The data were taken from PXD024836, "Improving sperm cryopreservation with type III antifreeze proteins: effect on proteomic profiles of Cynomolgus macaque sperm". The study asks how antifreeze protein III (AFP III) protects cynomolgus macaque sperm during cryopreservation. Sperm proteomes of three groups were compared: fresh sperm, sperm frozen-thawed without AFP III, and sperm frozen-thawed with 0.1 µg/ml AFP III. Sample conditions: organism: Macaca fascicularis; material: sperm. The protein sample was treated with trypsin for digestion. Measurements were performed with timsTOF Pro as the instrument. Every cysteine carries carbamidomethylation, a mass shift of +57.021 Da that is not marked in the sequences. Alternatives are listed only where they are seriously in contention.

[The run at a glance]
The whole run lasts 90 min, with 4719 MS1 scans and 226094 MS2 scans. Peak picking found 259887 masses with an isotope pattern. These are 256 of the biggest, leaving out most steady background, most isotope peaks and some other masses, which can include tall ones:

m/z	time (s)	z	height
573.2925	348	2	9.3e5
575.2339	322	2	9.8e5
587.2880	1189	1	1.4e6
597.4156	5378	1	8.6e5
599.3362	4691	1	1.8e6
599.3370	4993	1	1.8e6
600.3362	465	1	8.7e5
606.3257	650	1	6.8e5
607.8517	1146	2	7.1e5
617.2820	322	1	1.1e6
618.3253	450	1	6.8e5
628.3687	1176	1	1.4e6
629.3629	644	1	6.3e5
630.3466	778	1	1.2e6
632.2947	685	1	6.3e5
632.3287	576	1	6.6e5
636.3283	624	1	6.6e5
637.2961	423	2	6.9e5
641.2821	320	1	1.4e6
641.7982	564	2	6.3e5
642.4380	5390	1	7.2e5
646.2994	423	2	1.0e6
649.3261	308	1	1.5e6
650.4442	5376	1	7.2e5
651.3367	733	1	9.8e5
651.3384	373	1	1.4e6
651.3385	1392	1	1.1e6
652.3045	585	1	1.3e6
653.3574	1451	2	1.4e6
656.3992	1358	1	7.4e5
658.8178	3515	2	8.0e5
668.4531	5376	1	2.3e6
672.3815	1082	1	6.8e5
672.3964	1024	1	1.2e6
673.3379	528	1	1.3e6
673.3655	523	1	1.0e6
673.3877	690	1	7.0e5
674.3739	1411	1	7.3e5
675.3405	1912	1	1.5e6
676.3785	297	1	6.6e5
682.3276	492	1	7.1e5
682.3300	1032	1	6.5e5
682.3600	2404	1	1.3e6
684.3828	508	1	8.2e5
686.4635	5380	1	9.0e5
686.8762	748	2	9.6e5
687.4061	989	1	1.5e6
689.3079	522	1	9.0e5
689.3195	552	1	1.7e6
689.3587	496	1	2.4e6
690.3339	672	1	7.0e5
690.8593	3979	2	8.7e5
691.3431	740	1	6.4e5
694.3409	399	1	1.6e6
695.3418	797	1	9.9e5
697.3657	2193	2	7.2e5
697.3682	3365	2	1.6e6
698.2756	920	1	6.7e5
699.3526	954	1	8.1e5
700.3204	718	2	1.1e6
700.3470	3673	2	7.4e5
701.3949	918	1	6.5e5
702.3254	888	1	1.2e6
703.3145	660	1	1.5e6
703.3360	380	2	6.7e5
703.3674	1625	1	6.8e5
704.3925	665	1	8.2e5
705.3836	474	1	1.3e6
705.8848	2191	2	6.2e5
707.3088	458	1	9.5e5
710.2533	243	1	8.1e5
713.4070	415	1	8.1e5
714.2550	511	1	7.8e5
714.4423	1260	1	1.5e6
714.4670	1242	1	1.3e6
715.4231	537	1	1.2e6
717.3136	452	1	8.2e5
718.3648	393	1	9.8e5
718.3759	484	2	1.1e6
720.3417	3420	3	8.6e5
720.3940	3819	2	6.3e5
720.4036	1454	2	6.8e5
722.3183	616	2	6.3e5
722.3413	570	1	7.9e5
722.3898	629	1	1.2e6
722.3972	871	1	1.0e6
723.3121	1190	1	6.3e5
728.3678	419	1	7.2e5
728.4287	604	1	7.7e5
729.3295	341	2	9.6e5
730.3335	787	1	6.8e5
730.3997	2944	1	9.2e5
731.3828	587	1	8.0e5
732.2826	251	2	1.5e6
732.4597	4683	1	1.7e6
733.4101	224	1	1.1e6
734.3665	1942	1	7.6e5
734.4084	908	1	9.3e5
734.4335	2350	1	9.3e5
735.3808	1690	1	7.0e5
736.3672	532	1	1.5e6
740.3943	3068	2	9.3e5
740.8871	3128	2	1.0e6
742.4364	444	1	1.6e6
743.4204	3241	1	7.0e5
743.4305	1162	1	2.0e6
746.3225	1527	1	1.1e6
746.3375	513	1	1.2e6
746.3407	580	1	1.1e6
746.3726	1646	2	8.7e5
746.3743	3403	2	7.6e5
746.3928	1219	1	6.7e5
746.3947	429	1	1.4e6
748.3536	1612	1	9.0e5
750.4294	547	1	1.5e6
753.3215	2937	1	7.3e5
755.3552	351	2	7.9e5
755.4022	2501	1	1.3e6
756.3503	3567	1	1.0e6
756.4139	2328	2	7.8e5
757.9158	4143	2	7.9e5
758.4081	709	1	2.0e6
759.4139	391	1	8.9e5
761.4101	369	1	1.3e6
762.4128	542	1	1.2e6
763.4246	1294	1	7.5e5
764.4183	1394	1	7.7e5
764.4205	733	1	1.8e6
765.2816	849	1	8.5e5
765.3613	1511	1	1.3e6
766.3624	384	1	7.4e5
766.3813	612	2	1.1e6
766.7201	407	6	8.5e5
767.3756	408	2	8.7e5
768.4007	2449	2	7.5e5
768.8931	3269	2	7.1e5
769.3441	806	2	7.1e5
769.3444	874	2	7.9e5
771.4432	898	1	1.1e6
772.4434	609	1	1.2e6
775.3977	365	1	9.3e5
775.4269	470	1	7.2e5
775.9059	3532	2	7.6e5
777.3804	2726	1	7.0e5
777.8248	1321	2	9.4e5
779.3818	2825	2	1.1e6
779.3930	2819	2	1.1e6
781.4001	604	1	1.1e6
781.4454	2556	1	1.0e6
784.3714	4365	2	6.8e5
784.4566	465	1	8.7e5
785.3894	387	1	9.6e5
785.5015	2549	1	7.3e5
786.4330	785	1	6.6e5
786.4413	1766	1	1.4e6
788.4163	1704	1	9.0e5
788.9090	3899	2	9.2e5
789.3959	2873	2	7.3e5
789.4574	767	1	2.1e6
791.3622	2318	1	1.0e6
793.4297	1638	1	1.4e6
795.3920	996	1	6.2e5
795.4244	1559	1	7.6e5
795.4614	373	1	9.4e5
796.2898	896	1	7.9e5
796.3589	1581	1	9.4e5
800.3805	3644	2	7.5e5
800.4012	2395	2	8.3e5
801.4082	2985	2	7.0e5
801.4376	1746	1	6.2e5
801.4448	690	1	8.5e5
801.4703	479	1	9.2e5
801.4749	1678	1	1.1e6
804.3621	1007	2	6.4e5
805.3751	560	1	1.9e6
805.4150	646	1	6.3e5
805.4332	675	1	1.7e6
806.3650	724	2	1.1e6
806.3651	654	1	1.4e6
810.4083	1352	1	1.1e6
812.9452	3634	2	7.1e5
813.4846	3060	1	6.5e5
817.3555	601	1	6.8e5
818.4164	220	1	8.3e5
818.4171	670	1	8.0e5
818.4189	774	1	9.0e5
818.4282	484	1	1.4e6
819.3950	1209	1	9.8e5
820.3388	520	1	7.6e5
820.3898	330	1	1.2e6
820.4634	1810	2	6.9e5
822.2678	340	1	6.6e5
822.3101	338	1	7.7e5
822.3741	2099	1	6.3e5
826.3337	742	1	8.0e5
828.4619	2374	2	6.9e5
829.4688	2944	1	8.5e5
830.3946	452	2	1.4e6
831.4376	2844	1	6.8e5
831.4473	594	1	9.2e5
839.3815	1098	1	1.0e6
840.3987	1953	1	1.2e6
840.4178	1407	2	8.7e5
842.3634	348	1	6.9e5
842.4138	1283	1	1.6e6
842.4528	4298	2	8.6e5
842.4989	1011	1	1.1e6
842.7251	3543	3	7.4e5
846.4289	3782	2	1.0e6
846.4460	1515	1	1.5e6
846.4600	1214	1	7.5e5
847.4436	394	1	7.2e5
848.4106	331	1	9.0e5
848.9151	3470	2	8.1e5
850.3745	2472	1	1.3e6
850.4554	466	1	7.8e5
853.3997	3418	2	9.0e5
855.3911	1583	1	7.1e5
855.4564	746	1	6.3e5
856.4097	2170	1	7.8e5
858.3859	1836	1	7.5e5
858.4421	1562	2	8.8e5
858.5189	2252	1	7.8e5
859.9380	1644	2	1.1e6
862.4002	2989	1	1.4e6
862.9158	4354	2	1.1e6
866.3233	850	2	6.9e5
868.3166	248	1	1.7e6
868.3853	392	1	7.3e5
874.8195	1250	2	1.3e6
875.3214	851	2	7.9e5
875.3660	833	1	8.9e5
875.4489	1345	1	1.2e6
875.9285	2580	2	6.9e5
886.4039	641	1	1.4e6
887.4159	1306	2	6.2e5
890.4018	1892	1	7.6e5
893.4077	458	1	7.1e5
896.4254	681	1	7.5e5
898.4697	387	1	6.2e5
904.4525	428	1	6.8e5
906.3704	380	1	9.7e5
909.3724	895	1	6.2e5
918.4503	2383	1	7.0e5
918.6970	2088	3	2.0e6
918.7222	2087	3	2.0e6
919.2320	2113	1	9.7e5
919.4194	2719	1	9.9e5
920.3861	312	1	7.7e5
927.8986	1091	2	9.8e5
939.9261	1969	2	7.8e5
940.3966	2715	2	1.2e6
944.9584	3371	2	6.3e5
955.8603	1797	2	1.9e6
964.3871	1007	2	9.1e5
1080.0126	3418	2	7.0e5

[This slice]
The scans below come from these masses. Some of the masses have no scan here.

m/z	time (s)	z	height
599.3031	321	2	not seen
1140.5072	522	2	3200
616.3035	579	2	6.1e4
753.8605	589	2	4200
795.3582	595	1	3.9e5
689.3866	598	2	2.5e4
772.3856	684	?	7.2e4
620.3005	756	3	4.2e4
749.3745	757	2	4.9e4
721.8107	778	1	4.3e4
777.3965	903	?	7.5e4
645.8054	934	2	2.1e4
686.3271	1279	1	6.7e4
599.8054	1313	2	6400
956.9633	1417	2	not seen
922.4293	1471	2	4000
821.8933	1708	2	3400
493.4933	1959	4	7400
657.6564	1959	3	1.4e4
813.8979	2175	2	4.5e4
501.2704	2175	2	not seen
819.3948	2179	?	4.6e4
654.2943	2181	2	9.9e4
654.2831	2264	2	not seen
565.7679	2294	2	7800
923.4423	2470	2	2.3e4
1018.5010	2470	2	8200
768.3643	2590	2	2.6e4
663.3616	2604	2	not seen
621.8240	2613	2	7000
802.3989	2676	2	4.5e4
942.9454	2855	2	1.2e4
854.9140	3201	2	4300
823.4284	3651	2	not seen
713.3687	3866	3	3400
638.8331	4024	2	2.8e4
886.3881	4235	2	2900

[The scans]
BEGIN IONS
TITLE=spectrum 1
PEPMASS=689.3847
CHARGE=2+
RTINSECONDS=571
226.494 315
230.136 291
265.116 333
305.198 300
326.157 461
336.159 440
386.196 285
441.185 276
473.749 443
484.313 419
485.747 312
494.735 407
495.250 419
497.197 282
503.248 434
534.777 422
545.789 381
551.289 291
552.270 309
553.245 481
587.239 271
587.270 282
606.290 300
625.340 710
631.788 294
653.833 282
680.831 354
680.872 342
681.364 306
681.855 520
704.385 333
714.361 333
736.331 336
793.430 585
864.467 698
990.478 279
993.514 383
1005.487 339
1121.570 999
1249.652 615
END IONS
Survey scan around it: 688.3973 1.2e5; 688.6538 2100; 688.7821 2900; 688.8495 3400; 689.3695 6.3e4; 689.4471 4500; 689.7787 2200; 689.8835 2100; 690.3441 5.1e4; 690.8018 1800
Possible sequences:
1. KKQEAYEQLLK 99%
Peaks accounted for: y6 793.43, y7 864.47, y8 993.51, y9 1121.57, y10 1249.65, y10(2+) 625.34, b8 1005.49, b8(2+) 503.25, b8-17(2+) 494.74, prec-17(2+) 680.87, int(KQE) 386.20

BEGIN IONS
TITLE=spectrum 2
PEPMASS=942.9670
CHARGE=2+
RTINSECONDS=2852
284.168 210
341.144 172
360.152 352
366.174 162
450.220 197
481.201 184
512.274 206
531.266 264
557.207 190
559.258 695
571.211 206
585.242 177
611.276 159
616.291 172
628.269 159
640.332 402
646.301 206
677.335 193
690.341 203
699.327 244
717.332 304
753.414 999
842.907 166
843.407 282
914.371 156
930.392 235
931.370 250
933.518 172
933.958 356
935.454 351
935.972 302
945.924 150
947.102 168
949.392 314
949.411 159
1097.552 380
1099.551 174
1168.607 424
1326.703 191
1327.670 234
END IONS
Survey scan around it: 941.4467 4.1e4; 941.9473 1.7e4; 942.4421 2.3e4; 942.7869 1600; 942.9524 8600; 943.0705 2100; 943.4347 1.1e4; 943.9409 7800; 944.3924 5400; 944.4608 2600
Possible sequences:
1. SLEQTSAACALLQDLHK 99%
Peaks accounted for: y2 284.17, y4 512.27, y5 640.33, y6 753.41, y9 1097.55, y10 1168.61, y15(2+) 842.91, b5 559.26, b6 646.30, b7 717.33, b7-18 699.33, b9-18 930.39, b9-17 931.37, prec-18(2+) 933.96, int(DLH) 366.17, y15(2+) M+1 843.41

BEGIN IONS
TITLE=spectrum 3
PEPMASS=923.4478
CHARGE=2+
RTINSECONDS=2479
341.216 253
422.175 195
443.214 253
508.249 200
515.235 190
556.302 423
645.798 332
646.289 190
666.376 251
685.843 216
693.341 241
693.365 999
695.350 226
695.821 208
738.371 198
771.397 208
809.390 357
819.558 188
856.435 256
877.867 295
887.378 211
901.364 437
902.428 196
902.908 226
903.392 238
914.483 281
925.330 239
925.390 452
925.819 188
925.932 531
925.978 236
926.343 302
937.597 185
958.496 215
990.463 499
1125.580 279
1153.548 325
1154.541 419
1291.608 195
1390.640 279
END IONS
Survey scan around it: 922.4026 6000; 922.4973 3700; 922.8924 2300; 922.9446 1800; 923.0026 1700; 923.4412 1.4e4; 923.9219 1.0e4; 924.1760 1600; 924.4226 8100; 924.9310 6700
Possible sequences:
1. TQINVHYGGVQNLCSR 60%
Peaks accounted for: y3 422.18, y9 990.46, y10 1153.55, y11(2+) 645.80, y12(2+) 695.35, b5 556.30, b6 693.37, b7 856.44

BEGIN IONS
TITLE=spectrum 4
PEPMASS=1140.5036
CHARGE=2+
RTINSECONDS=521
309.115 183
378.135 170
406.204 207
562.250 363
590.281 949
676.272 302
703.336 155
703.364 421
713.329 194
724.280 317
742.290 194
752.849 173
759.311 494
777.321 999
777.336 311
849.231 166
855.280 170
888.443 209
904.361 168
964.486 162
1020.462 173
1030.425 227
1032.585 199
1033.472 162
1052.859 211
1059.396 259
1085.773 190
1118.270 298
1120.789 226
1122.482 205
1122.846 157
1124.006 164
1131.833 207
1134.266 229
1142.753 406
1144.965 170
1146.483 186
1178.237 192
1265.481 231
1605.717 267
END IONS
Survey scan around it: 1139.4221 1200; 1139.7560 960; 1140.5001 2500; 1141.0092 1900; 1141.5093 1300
Possible sequences:
1. SQSQSSATPSSESQGQLPSSSGR 60%
Peaks accounted for: y4 406.20, y6 590.28, y7 703.36, y9 888.44, b8 777.34, b8-18 759.31, b11-18 1030.43

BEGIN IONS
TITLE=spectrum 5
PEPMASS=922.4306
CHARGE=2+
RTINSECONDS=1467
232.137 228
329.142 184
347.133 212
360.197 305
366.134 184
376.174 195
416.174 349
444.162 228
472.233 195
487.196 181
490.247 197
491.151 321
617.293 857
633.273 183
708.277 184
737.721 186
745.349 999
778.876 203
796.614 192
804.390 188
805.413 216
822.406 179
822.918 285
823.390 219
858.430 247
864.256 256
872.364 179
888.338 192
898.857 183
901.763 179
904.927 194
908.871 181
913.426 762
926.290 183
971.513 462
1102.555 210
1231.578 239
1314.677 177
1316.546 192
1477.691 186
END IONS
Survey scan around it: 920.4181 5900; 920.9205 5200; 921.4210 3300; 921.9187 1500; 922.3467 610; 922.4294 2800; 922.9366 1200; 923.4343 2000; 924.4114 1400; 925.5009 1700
Possible sequences:
1. EASQAEQELLQQEQGR 99%
Peaks accounted for: y2 232.14, y3 360.20, y5 617.29, y6 745.35, y7 858.43, y8 971.51, y13(2+) 778.88, b4 416.17, prec-18(2+) 913.43, int(QAE) 329.14

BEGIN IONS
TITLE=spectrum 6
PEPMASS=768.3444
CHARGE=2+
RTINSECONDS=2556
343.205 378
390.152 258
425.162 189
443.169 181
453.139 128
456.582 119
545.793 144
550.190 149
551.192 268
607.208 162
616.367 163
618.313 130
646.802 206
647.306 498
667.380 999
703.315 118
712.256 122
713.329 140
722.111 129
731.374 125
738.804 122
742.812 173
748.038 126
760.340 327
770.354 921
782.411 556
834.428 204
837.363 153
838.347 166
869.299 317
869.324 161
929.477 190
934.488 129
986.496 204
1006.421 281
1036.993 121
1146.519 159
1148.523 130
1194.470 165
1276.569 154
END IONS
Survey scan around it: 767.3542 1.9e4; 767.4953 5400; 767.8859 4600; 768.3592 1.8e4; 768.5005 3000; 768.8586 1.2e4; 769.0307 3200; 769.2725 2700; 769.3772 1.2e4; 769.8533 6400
Possible sequences:
1. PYECGFDPLNPAR 99%
Peaks accounted for: y3 343.21, y6 667.38, y7 782.41, y8 929.48, y9 986.50, y10 1146.52, b4 550.19, b5 607.21, b7 869.30, int(YEC) 453.14

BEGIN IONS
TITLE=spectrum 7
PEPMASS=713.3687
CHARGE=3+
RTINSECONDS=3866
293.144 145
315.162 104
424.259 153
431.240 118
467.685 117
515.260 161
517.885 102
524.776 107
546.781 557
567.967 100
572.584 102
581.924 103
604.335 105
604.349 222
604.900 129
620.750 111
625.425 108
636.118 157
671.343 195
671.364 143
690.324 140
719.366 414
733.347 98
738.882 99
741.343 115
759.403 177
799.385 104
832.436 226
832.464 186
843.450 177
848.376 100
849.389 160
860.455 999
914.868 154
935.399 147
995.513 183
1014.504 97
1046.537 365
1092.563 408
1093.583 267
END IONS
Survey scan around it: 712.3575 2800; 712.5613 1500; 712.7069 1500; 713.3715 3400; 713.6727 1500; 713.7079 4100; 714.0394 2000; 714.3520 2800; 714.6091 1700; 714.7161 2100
Possible sequences:
1. RPGIYTATWPYLN[+0.9840]WIASK 90%
Peaks accounted for: y5 604.35, y6 719.37, y7 832.46, y8 995.51, y9 1092.56, y9(2+) 546.78, b4 424.26, b7 759.40, b8 860.46, b9 1046.54, b6-17 671.34, b8-17 843.45, b9-17(2+) 515.26

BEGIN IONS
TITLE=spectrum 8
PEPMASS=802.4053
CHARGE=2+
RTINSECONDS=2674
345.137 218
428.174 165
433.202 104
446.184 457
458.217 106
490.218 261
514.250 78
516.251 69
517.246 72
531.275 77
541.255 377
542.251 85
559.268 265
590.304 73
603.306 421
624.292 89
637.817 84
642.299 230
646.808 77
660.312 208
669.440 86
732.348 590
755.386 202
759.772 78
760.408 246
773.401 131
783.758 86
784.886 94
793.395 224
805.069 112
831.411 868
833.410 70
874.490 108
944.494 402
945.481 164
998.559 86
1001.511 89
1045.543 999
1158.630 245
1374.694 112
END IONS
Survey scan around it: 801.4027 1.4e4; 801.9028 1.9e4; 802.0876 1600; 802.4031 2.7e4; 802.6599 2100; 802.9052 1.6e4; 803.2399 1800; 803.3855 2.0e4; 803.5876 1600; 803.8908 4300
Possible sequences:
1. TQDTITIVELGEER 99%
Peaks accounted for: y3 433.20, y4 490.22, y5 603.31, y6 732.35, y7 831.41, y8 944.49, y9 1045.54, y10 1158.63, y12 1374.69, b3 345.14, b4 446.18, b5 559.27, b6 660.31, b7 773.40, b9 1001.51, b4-18 428.17, b5-18 541.26, b5-17 542.25, b6-18 642.30, b7-18 755.39, a5 531.28, prec-18(2+) 793.40, int(QDTI) 458.22

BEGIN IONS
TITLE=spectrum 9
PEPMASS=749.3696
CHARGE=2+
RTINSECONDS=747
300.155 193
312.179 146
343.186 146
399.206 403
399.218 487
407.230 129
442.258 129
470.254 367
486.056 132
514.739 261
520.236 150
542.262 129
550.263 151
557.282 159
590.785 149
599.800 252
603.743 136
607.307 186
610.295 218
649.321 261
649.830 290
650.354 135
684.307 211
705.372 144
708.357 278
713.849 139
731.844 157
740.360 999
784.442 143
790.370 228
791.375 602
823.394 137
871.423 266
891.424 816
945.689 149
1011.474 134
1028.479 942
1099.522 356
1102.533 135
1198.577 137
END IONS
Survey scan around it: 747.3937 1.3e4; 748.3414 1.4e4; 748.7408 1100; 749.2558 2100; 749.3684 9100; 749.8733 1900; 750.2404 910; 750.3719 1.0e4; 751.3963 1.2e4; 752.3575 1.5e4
Possible sequences:
1. AEVVAHTYLDSHR 99%
Peaks accounted for: y2 312.18, y3 399.21, y6 790.37, y7 891.42, y8 1028.48, y8(2+) 514.74, y9(2+) 550.26, y10 1198.58, y10(2+) 599.80, y11(2+) 649.32, y12(2+) 713.85, b3 300.16, b4 399.22, b5 470.25, b6 607.31, b7 708.36, b8 871.42, b10 1099.52, y5-17 610.30, y8-17 1011.47, y10-18(2+) 590.79, a5 442.26, prec-18(2+) 740.36

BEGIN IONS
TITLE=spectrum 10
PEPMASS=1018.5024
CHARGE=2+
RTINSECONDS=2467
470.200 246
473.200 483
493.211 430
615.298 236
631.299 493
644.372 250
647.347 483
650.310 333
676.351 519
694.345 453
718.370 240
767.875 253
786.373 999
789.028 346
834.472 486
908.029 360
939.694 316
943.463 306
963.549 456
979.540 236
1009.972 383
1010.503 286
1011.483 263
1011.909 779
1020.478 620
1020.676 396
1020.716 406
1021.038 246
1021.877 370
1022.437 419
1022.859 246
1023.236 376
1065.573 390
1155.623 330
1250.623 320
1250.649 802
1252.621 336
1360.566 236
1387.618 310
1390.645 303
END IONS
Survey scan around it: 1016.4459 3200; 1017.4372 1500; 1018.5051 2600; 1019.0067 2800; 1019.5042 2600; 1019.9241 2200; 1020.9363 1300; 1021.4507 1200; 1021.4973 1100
Possible sequences:
1. ATSEIFHGQSFLATGSNLR 70%
Peaks accounted for: y6 647.35, y7 718.37, y10 1065.57, y12 1250.65, y13(2+) 694.35, b7 786.37, b6-18 631.30

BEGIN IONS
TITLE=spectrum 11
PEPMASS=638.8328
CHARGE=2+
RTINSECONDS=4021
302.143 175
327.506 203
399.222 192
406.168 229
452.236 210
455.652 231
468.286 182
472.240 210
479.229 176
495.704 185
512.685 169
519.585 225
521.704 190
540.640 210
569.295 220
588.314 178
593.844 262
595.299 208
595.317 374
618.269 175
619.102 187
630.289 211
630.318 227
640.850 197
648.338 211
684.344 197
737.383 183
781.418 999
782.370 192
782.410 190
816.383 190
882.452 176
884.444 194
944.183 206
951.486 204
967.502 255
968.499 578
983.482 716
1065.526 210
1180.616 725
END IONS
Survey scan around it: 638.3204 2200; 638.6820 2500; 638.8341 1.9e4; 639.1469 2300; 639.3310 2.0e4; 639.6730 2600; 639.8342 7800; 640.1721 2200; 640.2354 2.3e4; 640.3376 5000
Possible sequences:
1. PPVTTWVWYK 98%
Peaks accounted for: y4 595.32, y6 882.45, y7 983.48, b7 781.42, b8 967.50, y3-17 479.23, y8-17 1065.53, prec-17(2+) 630.32, int(PVTT) 399.22

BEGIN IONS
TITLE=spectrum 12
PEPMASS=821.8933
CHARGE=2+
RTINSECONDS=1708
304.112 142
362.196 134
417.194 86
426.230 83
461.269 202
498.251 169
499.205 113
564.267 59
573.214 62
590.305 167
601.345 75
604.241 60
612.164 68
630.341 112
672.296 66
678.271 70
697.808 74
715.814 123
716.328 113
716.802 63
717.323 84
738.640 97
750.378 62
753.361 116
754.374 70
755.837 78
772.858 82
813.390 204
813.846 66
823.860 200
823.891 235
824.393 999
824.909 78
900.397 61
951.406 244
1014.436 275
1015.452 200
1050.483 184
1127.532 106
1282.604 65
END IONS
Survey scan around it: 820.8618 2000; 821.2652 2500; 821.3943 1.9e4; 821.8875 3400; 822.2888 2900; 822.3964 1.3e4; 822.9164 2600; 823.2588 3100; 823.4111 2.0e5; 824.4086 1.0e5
Possible sequences:
1. VLSSELNM[+15.9949]YEVQSK 90%
Peaks accounted for: y3 362.20, y4 461.27, y5 590.31, y6 753.36, y7 900.40, y8 1014.44, y9 1127.53, y9(2+) 564.27, y11(2+) 672.30, y12(2+) 715.81, y8-17(2+) 499.21, b5-18 498.25, prec-17(2+) 813.39, int(SSE) 304.11, int(LSSE) 417.19

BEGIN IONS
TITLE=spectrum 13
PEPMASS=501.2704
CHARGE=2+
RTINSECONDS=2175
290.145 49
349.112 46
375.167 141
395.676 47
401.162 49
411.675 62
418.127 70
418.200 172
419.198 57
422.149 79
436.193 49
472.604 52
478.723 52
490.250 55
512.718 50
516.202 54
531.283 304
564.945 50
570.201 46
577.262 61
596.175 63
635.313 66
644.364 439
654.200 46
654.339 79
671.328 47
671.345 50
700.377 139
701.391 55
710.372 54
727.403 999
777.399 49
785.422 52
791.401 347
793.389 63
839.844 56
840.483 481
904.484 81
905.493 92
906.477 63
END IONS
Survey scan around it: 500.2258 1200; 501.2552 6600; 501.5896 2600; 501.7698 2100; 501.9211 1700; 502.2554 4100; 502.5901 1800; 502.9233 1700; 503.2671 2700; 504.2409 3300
Possible sequences:
1. PIM[+15.9949]ILQDR 99%
Peaks accounted for: y2 290.15, y3 418.20, y4 531.28, y5 644.36, y6 791.40, y7 904.48, y6-64 727.40, y7-64 840.48, y7 M+1 905.49

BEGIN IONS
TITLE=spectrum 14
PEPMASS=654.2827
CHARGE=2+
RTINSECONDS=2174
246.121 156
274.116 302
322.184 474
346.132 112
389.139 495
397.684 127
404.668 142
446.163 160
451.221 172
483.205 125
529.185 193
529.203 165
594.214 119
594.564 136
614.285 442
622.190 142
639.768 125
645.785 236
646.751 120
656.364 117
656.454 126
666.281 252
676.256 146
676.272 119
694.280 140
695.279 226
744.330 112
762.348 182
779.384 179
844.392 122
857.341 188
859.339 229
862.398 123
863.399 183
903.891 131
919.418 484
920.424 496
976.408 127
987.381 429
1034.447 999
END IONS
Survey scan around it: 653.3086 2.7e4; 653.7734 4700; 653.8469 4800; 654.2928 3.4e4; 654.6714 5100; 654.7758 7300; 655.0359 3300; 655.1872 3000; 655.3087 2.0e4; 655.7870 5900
Possible sequences:
1. [-17.0265]-QYNGTFYEFR 99%
Peaks accounted for: y2 322.18, y3 451.22, y4 614.29, y6 862.40, y7 919.42, b3 389.14, b4 446.16, b6 694.28, b7 857.34, y5-17 744.33, y6-18 844.39, b5-18 529.20, b6-18 676.27, a6 666.28, y7 M+1 920.42

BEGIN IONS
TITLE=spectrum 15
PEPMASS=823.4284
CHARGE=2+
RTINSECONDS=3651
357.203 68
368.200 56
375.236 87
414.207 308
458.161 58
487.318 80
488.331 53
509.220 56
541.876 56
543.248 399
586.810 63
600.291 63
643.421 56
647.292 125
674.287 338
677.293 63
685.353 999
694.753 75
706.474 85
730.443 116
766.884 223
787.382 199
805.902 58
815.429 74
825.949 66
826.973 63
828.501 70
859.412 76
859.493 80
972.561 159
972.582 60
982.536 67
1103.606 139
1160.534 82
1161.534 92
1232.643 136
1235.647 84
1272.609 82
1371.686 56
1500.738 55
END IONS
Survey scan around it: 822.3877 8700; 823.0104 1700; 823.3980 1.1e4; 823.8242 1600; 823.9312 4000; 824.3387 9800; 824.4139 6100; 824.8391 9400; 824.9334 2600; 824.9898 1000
Possible sequences:
1. LYHEMIESGVINLK 99%
Peaks accounted for: y4 487.32, y6 643.42, y7 730.44, y8 859.49, y9 972.58, y10 1103.61, y11 1232.64, y12(2+) 685.35, y13(2+) 766.88, b3 414.21, b4 543.25, b5 674.29, b6 787.38, b11 1272.61, y3-17 357.20

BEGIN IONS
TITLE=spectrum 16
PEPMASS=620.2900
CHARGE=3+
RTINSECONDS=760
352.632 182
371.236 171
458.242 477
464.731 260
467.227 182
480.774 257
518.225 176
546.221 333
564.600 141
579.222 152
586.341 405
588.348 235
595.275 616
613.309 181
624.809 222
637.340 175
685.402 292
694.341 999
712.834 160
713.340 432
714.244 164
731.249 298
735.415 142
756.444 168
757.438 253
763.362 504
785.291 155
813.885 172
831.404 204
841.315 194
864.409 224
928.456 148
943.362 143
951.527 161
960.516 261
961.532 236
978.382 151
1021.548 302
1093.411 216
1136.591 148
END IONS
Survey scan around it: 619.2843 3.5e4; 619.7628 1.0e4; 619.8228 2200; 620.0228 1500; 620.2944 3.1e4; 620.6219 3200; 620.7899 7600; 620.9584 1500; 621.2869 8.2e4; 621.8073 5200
Possible sequences:
1. MTTTCQDAGHAVKPWR 99%
Peaks accounted for: y3 458.24, y4 586.34, y5 685.40, y6 756.44, y10 1136.59, y12(2+) 712.83, y13(2+) 763.36, y14(2+) 813.89, y15(2+) 864.41

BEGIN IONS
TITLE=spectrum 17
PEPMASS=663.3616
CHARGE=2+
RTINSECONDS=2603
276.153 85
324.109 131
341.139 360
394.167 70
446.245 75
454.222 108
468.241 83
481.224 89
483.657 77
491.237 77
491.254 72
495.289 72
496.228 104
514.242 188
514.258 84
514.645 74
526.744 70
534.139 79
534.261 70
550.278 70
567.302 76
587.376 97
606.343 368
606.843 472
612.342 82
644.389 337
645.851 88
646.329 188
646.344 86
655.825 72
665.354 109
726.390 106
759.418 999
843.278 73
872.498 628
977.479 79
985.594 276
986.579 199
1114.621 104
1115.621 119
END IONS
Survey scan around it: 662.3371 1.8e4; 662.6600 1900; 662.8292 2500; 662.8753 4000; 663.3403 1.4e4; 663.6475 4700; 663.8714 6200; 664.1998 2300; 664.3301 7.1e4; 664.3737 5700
Possible sequences:
1. NPELIN[+0.9840]GIVEVK 99%
Peaks accounted for: y5 587.38, y6 644.39, y7 759.42, y8 872.50, y9 985.59, y10 1114.62, y11(2+) 606.34, b3 341.14, b4 454.22, b5 567.30, b3-17 324.11, b5-17 550.28, y11(2+) M+1 606.84, y10 M+1 1115.62

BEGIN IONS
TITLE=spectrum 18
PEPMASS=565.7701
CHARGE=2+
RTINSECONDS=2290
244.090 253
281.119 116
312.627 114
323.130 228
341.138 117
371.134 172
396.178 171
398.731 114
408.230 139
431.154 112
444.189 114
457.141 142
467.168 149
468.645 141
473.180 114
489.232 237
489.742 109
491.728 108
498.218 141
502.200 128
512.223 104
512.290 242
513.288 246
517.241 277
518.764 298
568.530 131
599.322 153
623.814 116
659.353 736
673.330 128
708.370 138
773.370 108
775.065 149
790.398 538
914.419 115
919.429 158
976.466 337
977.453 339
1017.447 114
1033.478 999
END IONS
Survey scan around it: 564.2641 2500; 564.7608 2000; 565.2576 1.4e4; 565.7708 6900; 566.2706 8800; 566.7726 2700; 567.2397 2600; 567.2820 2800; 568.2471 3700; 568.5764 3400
Possible sequences:
1. PGGEMFSHLR 99%
Peaks accounted for: y4 512.29, y5 659.35, y6 790.40, y7 919.43, y8 976.47, y9 1033.48, y9(2+) 517.24, b4 341.14, y3-17 408.23, y6-17 773.37, b4-18 323.13, int(GGE) 244.09

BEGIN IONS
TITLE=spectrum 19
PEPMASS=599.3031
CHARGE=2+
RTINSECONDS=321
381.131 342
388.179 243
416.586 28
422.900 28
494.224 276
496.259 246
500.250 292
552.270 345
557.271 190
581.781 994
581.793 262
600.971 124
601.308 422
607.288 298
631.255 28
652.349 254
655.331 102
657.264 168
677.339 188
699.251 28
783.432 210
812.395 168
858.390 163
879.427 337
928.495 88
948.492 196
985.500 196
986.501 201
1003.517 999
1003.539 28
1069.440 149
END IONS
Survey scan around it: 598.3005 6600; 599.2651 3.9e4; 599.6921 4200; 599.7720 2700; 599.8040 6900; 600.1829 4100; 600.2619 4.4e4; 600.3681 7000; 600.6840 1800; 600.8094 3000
Possible sequences:
1. GHGYILASSHR 90%
Peaks accounted for: y5 557.27, y7 783.43, y9 1003.54, y6-18 652.35, y8-18 928.50, y9-17 986.50

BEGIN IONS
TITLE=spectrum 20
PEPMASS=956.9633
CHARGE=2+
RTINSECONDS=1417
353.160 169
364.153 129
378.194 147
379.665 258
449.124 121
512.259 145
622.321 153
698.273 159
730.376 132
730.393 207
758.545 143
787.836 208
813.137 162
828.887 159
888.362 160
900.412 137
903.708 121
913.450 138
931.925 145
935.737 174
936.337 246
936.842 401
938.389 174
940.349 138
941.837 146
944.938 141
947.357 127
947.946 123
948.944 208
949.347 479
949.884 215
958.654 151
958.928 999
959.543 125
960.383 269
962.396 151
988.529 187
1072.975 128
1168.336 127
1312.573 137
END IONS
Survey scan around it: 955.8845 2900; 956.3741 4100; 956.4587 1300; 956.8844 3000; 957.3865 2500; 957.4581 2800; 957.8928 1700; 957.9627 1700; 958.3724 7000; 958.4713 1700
Possible sequences:
1. SHQETDVEPLTNAIGSSK 60%
Peaks accounted for: y4 378.19, y17(2+) 913.45, b3 353.16, b6 698.27, prec-18(2+) 947.95

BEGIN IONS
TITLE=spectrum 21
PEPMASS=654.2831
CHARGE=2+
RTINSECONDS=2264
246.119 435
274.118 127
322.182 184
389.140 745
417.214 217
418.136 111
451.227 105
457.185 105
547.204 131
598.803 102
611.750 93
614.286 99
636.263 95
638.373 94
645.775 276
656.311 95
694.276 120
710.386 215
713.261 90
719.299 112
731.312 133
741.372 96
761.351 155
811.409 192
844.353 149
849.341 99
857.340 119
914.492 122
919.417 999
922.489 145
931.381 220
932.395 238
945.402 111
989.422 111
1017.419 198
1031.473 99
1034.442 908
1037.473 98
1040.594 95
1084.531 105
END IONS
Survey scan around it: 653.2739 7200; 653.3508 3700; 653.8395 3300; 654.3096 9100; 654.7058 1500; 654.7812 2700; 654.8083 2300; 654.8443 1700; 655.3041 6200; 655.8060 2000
The same precursor as scan 14. Recurring here: that scan's b3, b6, b7, y2, y3, y4 and y7.
Possible sequences:
1. [-17.0265]-QYNGTFYEFR 99%
Peaks accounted for: y2 322.18, y3 451.23, y4 614.29, y5 761.35, y7 919.42, b3 389.14, b5 547.20, b6 694.28, b7 857.34, prec-17(2+) 645.78

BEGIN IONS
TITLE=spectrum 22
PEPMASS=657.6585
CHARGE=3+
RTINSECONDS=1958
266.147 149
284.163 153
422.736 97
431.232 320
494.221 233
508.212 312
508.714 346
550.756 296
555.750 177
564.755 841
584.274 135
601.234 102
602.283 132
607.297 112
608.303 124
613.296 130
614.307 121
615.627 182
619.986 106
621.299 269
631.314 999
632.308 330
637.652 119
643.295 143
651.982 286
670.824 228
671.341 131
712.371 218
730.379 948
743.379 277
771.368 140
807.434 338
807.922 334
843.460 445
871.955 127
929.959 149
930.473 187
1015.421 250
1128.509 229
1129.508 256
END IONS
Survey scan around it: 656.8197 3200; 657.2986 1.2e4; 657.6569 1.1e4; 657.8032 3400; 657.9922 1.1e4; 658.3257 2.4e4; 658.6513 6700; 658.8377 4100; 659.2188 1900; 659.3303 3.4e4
Possible sequences:
1. [+42.0106]-ADEKDREEIIVAEFHK 99%
Peaks accounted for: y2 284.16, y3 431.23, y5 631.31, y6 730.38, y7 843.46, y12(2+) 743.38, y13(2+) 807.43, y14(2+) 871.96, b5 601.23, b8 1015.42, b8(2+) 508.21, b9 1128.51, b9(2+) 564.76, b10(2+) 621.30, b11(2+) 670.82, y5-18 613.30, y6-18 712.37, b9-18(2+) 555.75, prec-17(3+) 651.98, b8(2+) M+1 508.71, b9 M+1 1129.51

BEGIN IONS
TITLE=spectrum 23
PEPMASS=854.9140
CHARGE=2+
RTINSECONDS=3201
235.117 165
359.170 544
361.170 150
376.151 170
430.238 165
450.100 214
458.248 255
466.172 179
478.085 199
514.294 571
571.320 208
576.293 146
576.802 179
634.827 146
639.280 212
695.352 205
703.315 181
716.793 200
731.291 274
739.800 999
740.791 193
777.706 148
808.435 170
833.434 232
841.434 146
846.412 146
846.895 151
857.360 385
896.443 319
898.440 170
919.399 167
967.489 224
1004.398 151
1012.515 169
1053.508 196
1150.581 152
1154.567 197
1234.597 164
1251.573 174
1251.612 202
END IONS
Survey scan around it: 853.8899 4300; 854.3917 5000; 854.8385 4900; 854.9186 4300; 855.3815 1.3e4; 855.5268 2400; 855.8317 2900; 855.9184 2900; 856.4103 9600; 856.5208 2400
Possible sequences:
1. MNLVAQDEIWK[+43.0058]YR 40%
Peaks accounted for: y4 695.35, y5 808.44, y9 1251.61, b3 359.17, prec-17(2+) 846.41

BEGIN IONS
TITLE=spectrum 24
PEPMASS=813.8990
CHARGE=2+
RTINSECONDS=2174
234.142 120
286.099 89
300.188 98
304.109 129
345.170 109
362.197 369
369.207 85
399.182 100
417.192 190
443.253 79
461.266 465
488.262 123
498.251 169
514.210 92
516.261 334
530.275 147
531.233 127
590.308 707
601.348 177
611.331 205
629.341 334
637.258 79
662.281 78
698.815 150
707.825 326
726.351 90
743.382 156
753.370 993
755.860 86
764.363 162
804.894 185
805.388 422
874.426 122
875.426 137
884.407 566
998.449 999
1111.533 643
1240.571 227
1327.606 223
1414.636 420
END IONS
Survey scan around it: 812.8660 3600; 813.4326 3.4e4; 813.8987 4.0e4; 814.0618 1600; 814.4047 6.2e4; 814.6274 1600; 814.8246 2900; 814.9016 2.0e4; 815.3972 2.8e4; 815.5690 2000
Against scan 12, this peptide measures about 15.99 Da lighter. Recurring here: scan 12's y3, y4, y5 and y6. Shifted by that mass, divided by the ion's charge: scan 12's y7 to 884.41, y8 to 998.45, y9 to 1111.53, y12(2+) to 707.83.
Possible sequences:
1. VLSSELNMYEVQSK 99%
Peaks accounted for: y2 234.14, y3 362.20, y4 461.27, y5 590.31, y6 753.37, y7 884.41, y8 998.45, y9 1111.53, y10 1240.57, y11 1327.61, y12 1414.64, y12(2+) 707.83, y13(2+) 764.36, b3 300.19, b5 516.26, b6 629.34, b7 743.38, b8 874.43, y3-17 345.17, y4-18 443.25, y12-18(2+) 698.82, b4-18 369.21, b5-18 498.25, b6-18 611.33, a6 601.35, prec-18(2+) 804.89, prec-17(2+) 805.39, int(SSE-18) 286.10, int(SSE) 304.11, int(LSSE) 417.19

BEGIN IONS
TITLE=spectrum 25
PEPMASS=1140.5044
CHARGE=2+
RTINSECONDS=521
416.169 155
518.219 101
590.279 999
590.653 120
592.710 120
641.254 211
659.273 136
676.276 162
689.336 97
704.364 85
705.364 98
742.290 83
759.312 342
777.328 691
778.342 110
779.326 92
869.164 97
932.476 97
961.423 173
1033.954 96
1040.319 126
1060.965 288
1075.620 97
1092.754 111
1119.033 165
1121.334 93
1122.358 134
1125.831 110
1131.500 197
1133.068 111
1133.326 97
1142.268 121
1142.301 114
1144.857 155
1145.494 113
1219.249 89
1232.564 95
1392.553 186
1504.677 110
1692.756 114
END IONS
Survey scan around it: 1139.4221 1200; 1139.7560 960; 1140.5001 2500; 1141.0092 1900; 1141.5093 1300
Possible sequences:
1. SQSQSSATPSSESQGQLPSSSGR 60%
Peaks accounted for: y6 590.28, y12 1232.56, b5 518.22, b7 676.28, b8 777.33, b10 961.42, b14 1392.55, b7-17 659.27, b8-18 759.31, prec-18(2+) 1131.50, int(PSSSG) 416.17

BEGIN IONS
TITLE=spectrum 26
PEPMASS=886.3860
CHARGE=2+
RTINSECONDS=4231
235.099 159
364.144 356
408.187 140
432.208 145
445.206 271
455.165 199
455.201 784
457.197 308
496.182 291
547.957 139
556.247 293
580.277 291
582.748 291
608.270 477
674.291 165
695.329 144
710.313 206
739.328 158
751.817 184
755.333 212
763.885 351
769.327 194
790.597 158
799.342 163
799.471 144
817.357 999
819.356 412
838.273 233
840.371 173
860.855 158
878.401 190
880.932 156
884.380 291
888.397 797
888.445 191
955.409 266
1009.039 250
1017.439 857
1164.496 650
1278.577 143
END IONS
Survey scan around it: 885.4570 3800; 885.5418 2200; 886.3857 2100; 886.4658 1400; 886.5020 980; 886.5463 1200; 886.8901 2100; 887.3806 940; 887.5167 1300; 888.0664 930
Possible sequences:
1. YAEMLFEAFNTPAMH 99%
Peaks accounted for: y4 455.20, y5 556.25, y7 817.36, y8 888.40, y9 1017.44, y10 1164.50, y10(2+) 582.75, y13(2+) 769.33, b3 364.14, b5 608.27, b6 755.33, b7 884.38, b8 955.41, y7-18 799.34, int(AEML) 445.21

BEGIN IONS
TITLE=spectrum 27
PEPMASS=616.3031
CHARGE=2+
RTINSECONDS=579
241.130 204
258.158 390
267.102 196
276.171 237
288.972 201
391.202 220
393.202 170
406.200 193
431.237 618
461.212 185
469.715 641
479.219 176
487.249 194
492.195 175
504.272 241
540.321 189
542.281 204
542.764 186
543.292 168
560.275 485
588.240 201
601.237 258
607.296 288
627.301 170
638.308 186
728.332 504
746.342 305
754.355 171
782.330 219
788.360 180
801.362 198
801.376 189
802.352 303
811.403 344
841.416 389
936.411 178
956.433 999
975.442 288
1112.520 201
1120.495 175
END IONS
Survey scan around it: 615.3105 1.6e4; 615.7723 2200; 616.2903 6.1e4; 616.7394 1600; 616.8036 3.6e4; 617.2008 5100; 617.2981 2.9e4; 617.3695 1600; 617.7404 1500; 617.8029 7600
Possible sequences:
1. FKDLGE[-18.0106]EHFK 65%
2. FKDLGEE[-18.0106]HFK 20%
Peaks accounted for under the best match: y3 431.24, y4 560.28, y6 728.33, y7 841.42, y8 956.43, y9(2+) 542.76, b2 276.17, b3 391.20, b4 504.27, b7 801.38, b8(2+) 469.72, y4-18 542.28, b2-18 258.16, b4-17 487.25, b5-18 543.29, b8-17(2+) 461.21, prec-18(2+) 607.30

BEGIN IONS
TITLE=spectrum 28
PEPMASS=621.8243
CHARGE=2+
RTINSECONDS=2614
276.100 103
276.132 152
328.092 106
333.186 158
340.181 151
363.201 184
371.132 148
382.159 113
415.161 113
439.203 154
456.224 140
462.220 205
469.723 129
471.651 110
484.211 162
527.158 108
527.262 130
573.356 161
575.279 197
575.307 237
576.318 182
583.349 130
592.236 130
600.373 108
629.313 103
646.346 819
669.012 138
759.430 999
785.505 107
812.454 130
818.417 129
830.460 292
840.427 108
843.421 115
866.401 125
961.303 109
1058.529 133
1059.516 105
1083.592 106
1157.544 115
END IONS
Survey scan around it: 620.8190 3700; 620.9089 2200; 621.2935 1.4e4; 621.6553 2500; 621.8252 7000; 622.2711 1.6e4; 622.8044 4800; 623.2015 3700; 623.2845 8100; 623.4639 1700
Possible sequences:
1. LAD[-18.0106]MALALESAR 85%
Peaks accounted for: y3 333.19, y4 462.22, y5 575.31, y6 646.35, y7 759.43, y8 830.46, y10 1058.53, b5 484.21, y6-17 629.31, y8-18 812.45, a5 456.22, int(AD[-18.0106]MA) 371.13

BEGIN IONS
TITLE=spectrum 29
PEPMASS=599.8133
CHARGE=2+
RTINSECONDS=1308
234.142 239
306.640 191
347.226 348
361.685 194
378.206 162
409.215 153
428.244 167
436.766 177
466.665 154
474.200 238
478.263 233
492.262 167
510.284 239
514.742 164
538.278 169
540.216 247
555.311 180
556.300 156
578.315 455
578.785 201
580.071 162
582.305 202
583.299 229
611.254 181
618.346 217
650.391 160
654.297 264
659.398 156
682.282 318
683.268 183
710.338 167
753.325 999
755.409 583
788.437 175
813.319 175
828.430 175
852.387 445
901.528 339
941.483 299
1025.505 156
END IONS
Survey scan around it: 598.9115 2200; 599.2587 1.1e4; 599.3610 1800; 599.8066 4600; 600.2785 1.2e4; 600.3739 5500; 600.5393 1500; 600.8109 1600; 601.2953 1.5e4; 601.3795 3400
Possible sequences:
1. HCLEAAAVLSK 99%
Peaks accounted for: y2 234.14, y3 347.23, y7 659.40, y8 788.44, y9 901.53, b4 540.22, b5 611.25, b6 682.28, b7 753.33, b8 852.39, a6 654.30

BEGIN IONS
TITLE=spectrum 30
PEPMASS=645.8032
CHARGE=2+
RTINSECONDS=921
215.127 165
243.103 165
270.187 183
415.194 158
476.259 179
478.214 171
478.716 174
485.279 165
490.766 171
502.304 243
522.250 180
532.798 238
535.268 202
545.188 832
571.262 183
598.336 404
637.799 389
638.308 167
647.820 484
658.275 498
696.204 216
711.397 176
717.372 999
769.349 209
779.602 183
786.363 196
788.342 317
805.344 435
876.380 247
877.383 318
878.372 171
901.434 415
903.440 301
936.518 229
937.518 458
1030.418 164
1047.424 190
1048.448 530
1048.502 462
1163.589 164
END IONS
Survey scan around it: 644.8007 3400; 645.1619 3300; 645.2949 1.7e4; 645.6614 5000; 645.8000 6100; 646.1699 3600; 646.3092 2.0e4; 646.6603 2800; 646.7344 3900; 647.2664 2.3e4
Possible sequences:
1. GNAFIEHYDPK 90%
Peaks accounted for: y4 522.25, y6 788.34, y7 901.43, y8 1048.50, b3 243.10, b7 769.35, b9 1047.42, b9-17 1030.42

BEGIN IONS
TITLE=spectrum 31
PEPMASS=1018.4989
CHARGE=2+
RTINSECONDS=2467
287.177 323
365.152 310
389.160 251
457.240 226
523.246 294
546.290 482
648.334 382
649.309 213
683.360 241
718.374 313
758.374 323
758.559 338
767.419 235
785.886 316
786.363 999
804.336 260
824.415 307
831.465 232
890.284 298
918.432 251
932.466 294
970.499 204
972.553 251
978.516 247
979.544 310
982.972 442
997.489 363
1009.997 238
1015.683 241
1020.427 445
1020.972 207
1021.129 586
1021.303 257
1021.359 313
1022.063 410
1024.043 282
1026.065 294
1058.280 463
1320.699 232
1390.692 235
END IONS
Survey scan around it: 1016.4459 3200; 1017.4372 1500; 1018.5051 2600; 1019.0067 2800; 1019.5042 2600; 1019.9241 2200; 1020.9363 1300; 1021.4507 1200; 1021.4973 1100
Possible sequences:
1. ATSEIFHGQSFLATGSNLR 90%
Peaks accounted for: y5 546.29, y7 718.37, y9 978.52, y15(2+) 824.42, y17(2+) 932.47, y18(2+) 982.97, b4 389.16, b6 649.31, b7 786.36, a7 758.37

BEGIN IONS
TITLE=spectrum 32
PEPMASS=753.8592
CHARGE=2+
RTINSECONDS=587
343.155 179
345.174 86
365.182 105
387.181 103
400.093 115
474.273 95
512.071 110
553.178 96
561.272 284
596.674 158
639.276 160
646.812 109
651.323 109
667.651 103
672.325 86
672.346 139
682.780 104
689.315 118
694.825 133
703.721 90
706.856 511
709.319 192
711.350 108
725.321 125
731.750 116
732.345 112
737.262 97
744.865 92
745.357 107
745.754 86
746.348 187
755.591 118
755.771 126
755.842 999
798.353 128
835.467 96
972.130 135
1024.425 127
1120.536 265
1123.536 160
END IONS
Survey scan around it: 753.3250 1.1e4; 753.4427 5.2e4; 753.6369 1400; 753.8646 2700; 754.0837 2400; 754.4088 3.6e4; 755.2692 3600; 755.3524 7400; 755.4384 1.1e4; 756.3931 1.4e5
Possible sequences:
1. TPSTPLNSASTSESK 60%
Peaks accounted for: y11 1120.54, b4 387.18, y3-18 345.17, y14-17(2+) 694.83, prec-18(2+) 744.87, prec-17(2+) 745.36

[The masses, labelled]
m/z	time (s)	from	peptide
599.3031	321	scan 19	GHGYILASSHR
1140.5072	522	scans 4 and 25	SQSQSSATPSSESQGQLPSSSGR (uncertain)
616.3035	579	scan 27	FKDLGE[-18.0106]EHFK (site uncertain)
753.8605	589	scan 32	TPSTPLNSASTSESK (uncertain)
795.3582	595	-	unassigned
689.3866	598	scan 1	KKQEAYEQLLK
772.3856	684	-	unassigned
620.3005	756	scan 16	MTTTCQDAGHAVKPWR
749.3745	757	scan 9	AEVVAHTYLDSHR
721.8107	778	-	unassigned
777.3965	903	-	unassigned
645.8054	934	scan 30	GNAFIEHYDPK
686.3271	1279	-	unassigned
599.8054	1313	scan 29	HCLEAAAVLSK
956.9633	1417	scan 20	SHQETDVEPLTNAIGSSK (uncertain)
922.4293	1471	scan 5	EASQAEQELLQQEQGR
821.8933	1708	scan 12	VLSSELNM[+15.9949]YEVQSK
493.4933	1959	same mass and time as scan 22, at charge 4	[+42.0106]-ADEKDREEIIVAEFHK
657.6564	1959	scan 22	[+42.0106]-ADEKDREEIIVAEFHK
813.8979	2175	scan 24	VLSSELNMYEVQSK
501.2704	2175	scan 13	PIM[+15.9949]ILQDR
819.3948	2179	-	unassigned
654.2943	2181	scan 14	[-17.0265]-QYNGTFYEFR
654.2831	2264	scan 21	[-17.0265]-QYNGTFYEFR
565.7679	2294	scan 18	PGGEMFSHLR
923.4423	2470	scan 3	TQINVHYGGVQNLCSR (uncertain)
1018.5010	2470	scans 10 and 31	ATSEIFHGQSFLATGSNLR
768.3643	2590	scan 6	PYECGFDPLNPAR
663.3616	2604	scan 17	NPELIN[+0.9840]GIVEVK
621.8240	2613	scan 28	LAD[-18.0106]MALALESAR
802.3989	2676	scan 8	TQDTITIVELGEER
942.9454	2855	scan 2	SLEQTSAACALLQDLHK
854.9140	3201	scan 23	MNLVAQDEIWK[+43.0058]YR (only a guess)
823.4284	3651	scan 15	LYHEMIESGVINLK
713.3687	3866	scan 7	RPGIYTATWPYLN[+0.9840]WIASK
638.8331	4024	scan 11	PPVTTWVWYK
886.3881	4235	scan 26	YAEMLFEAFNTPAMH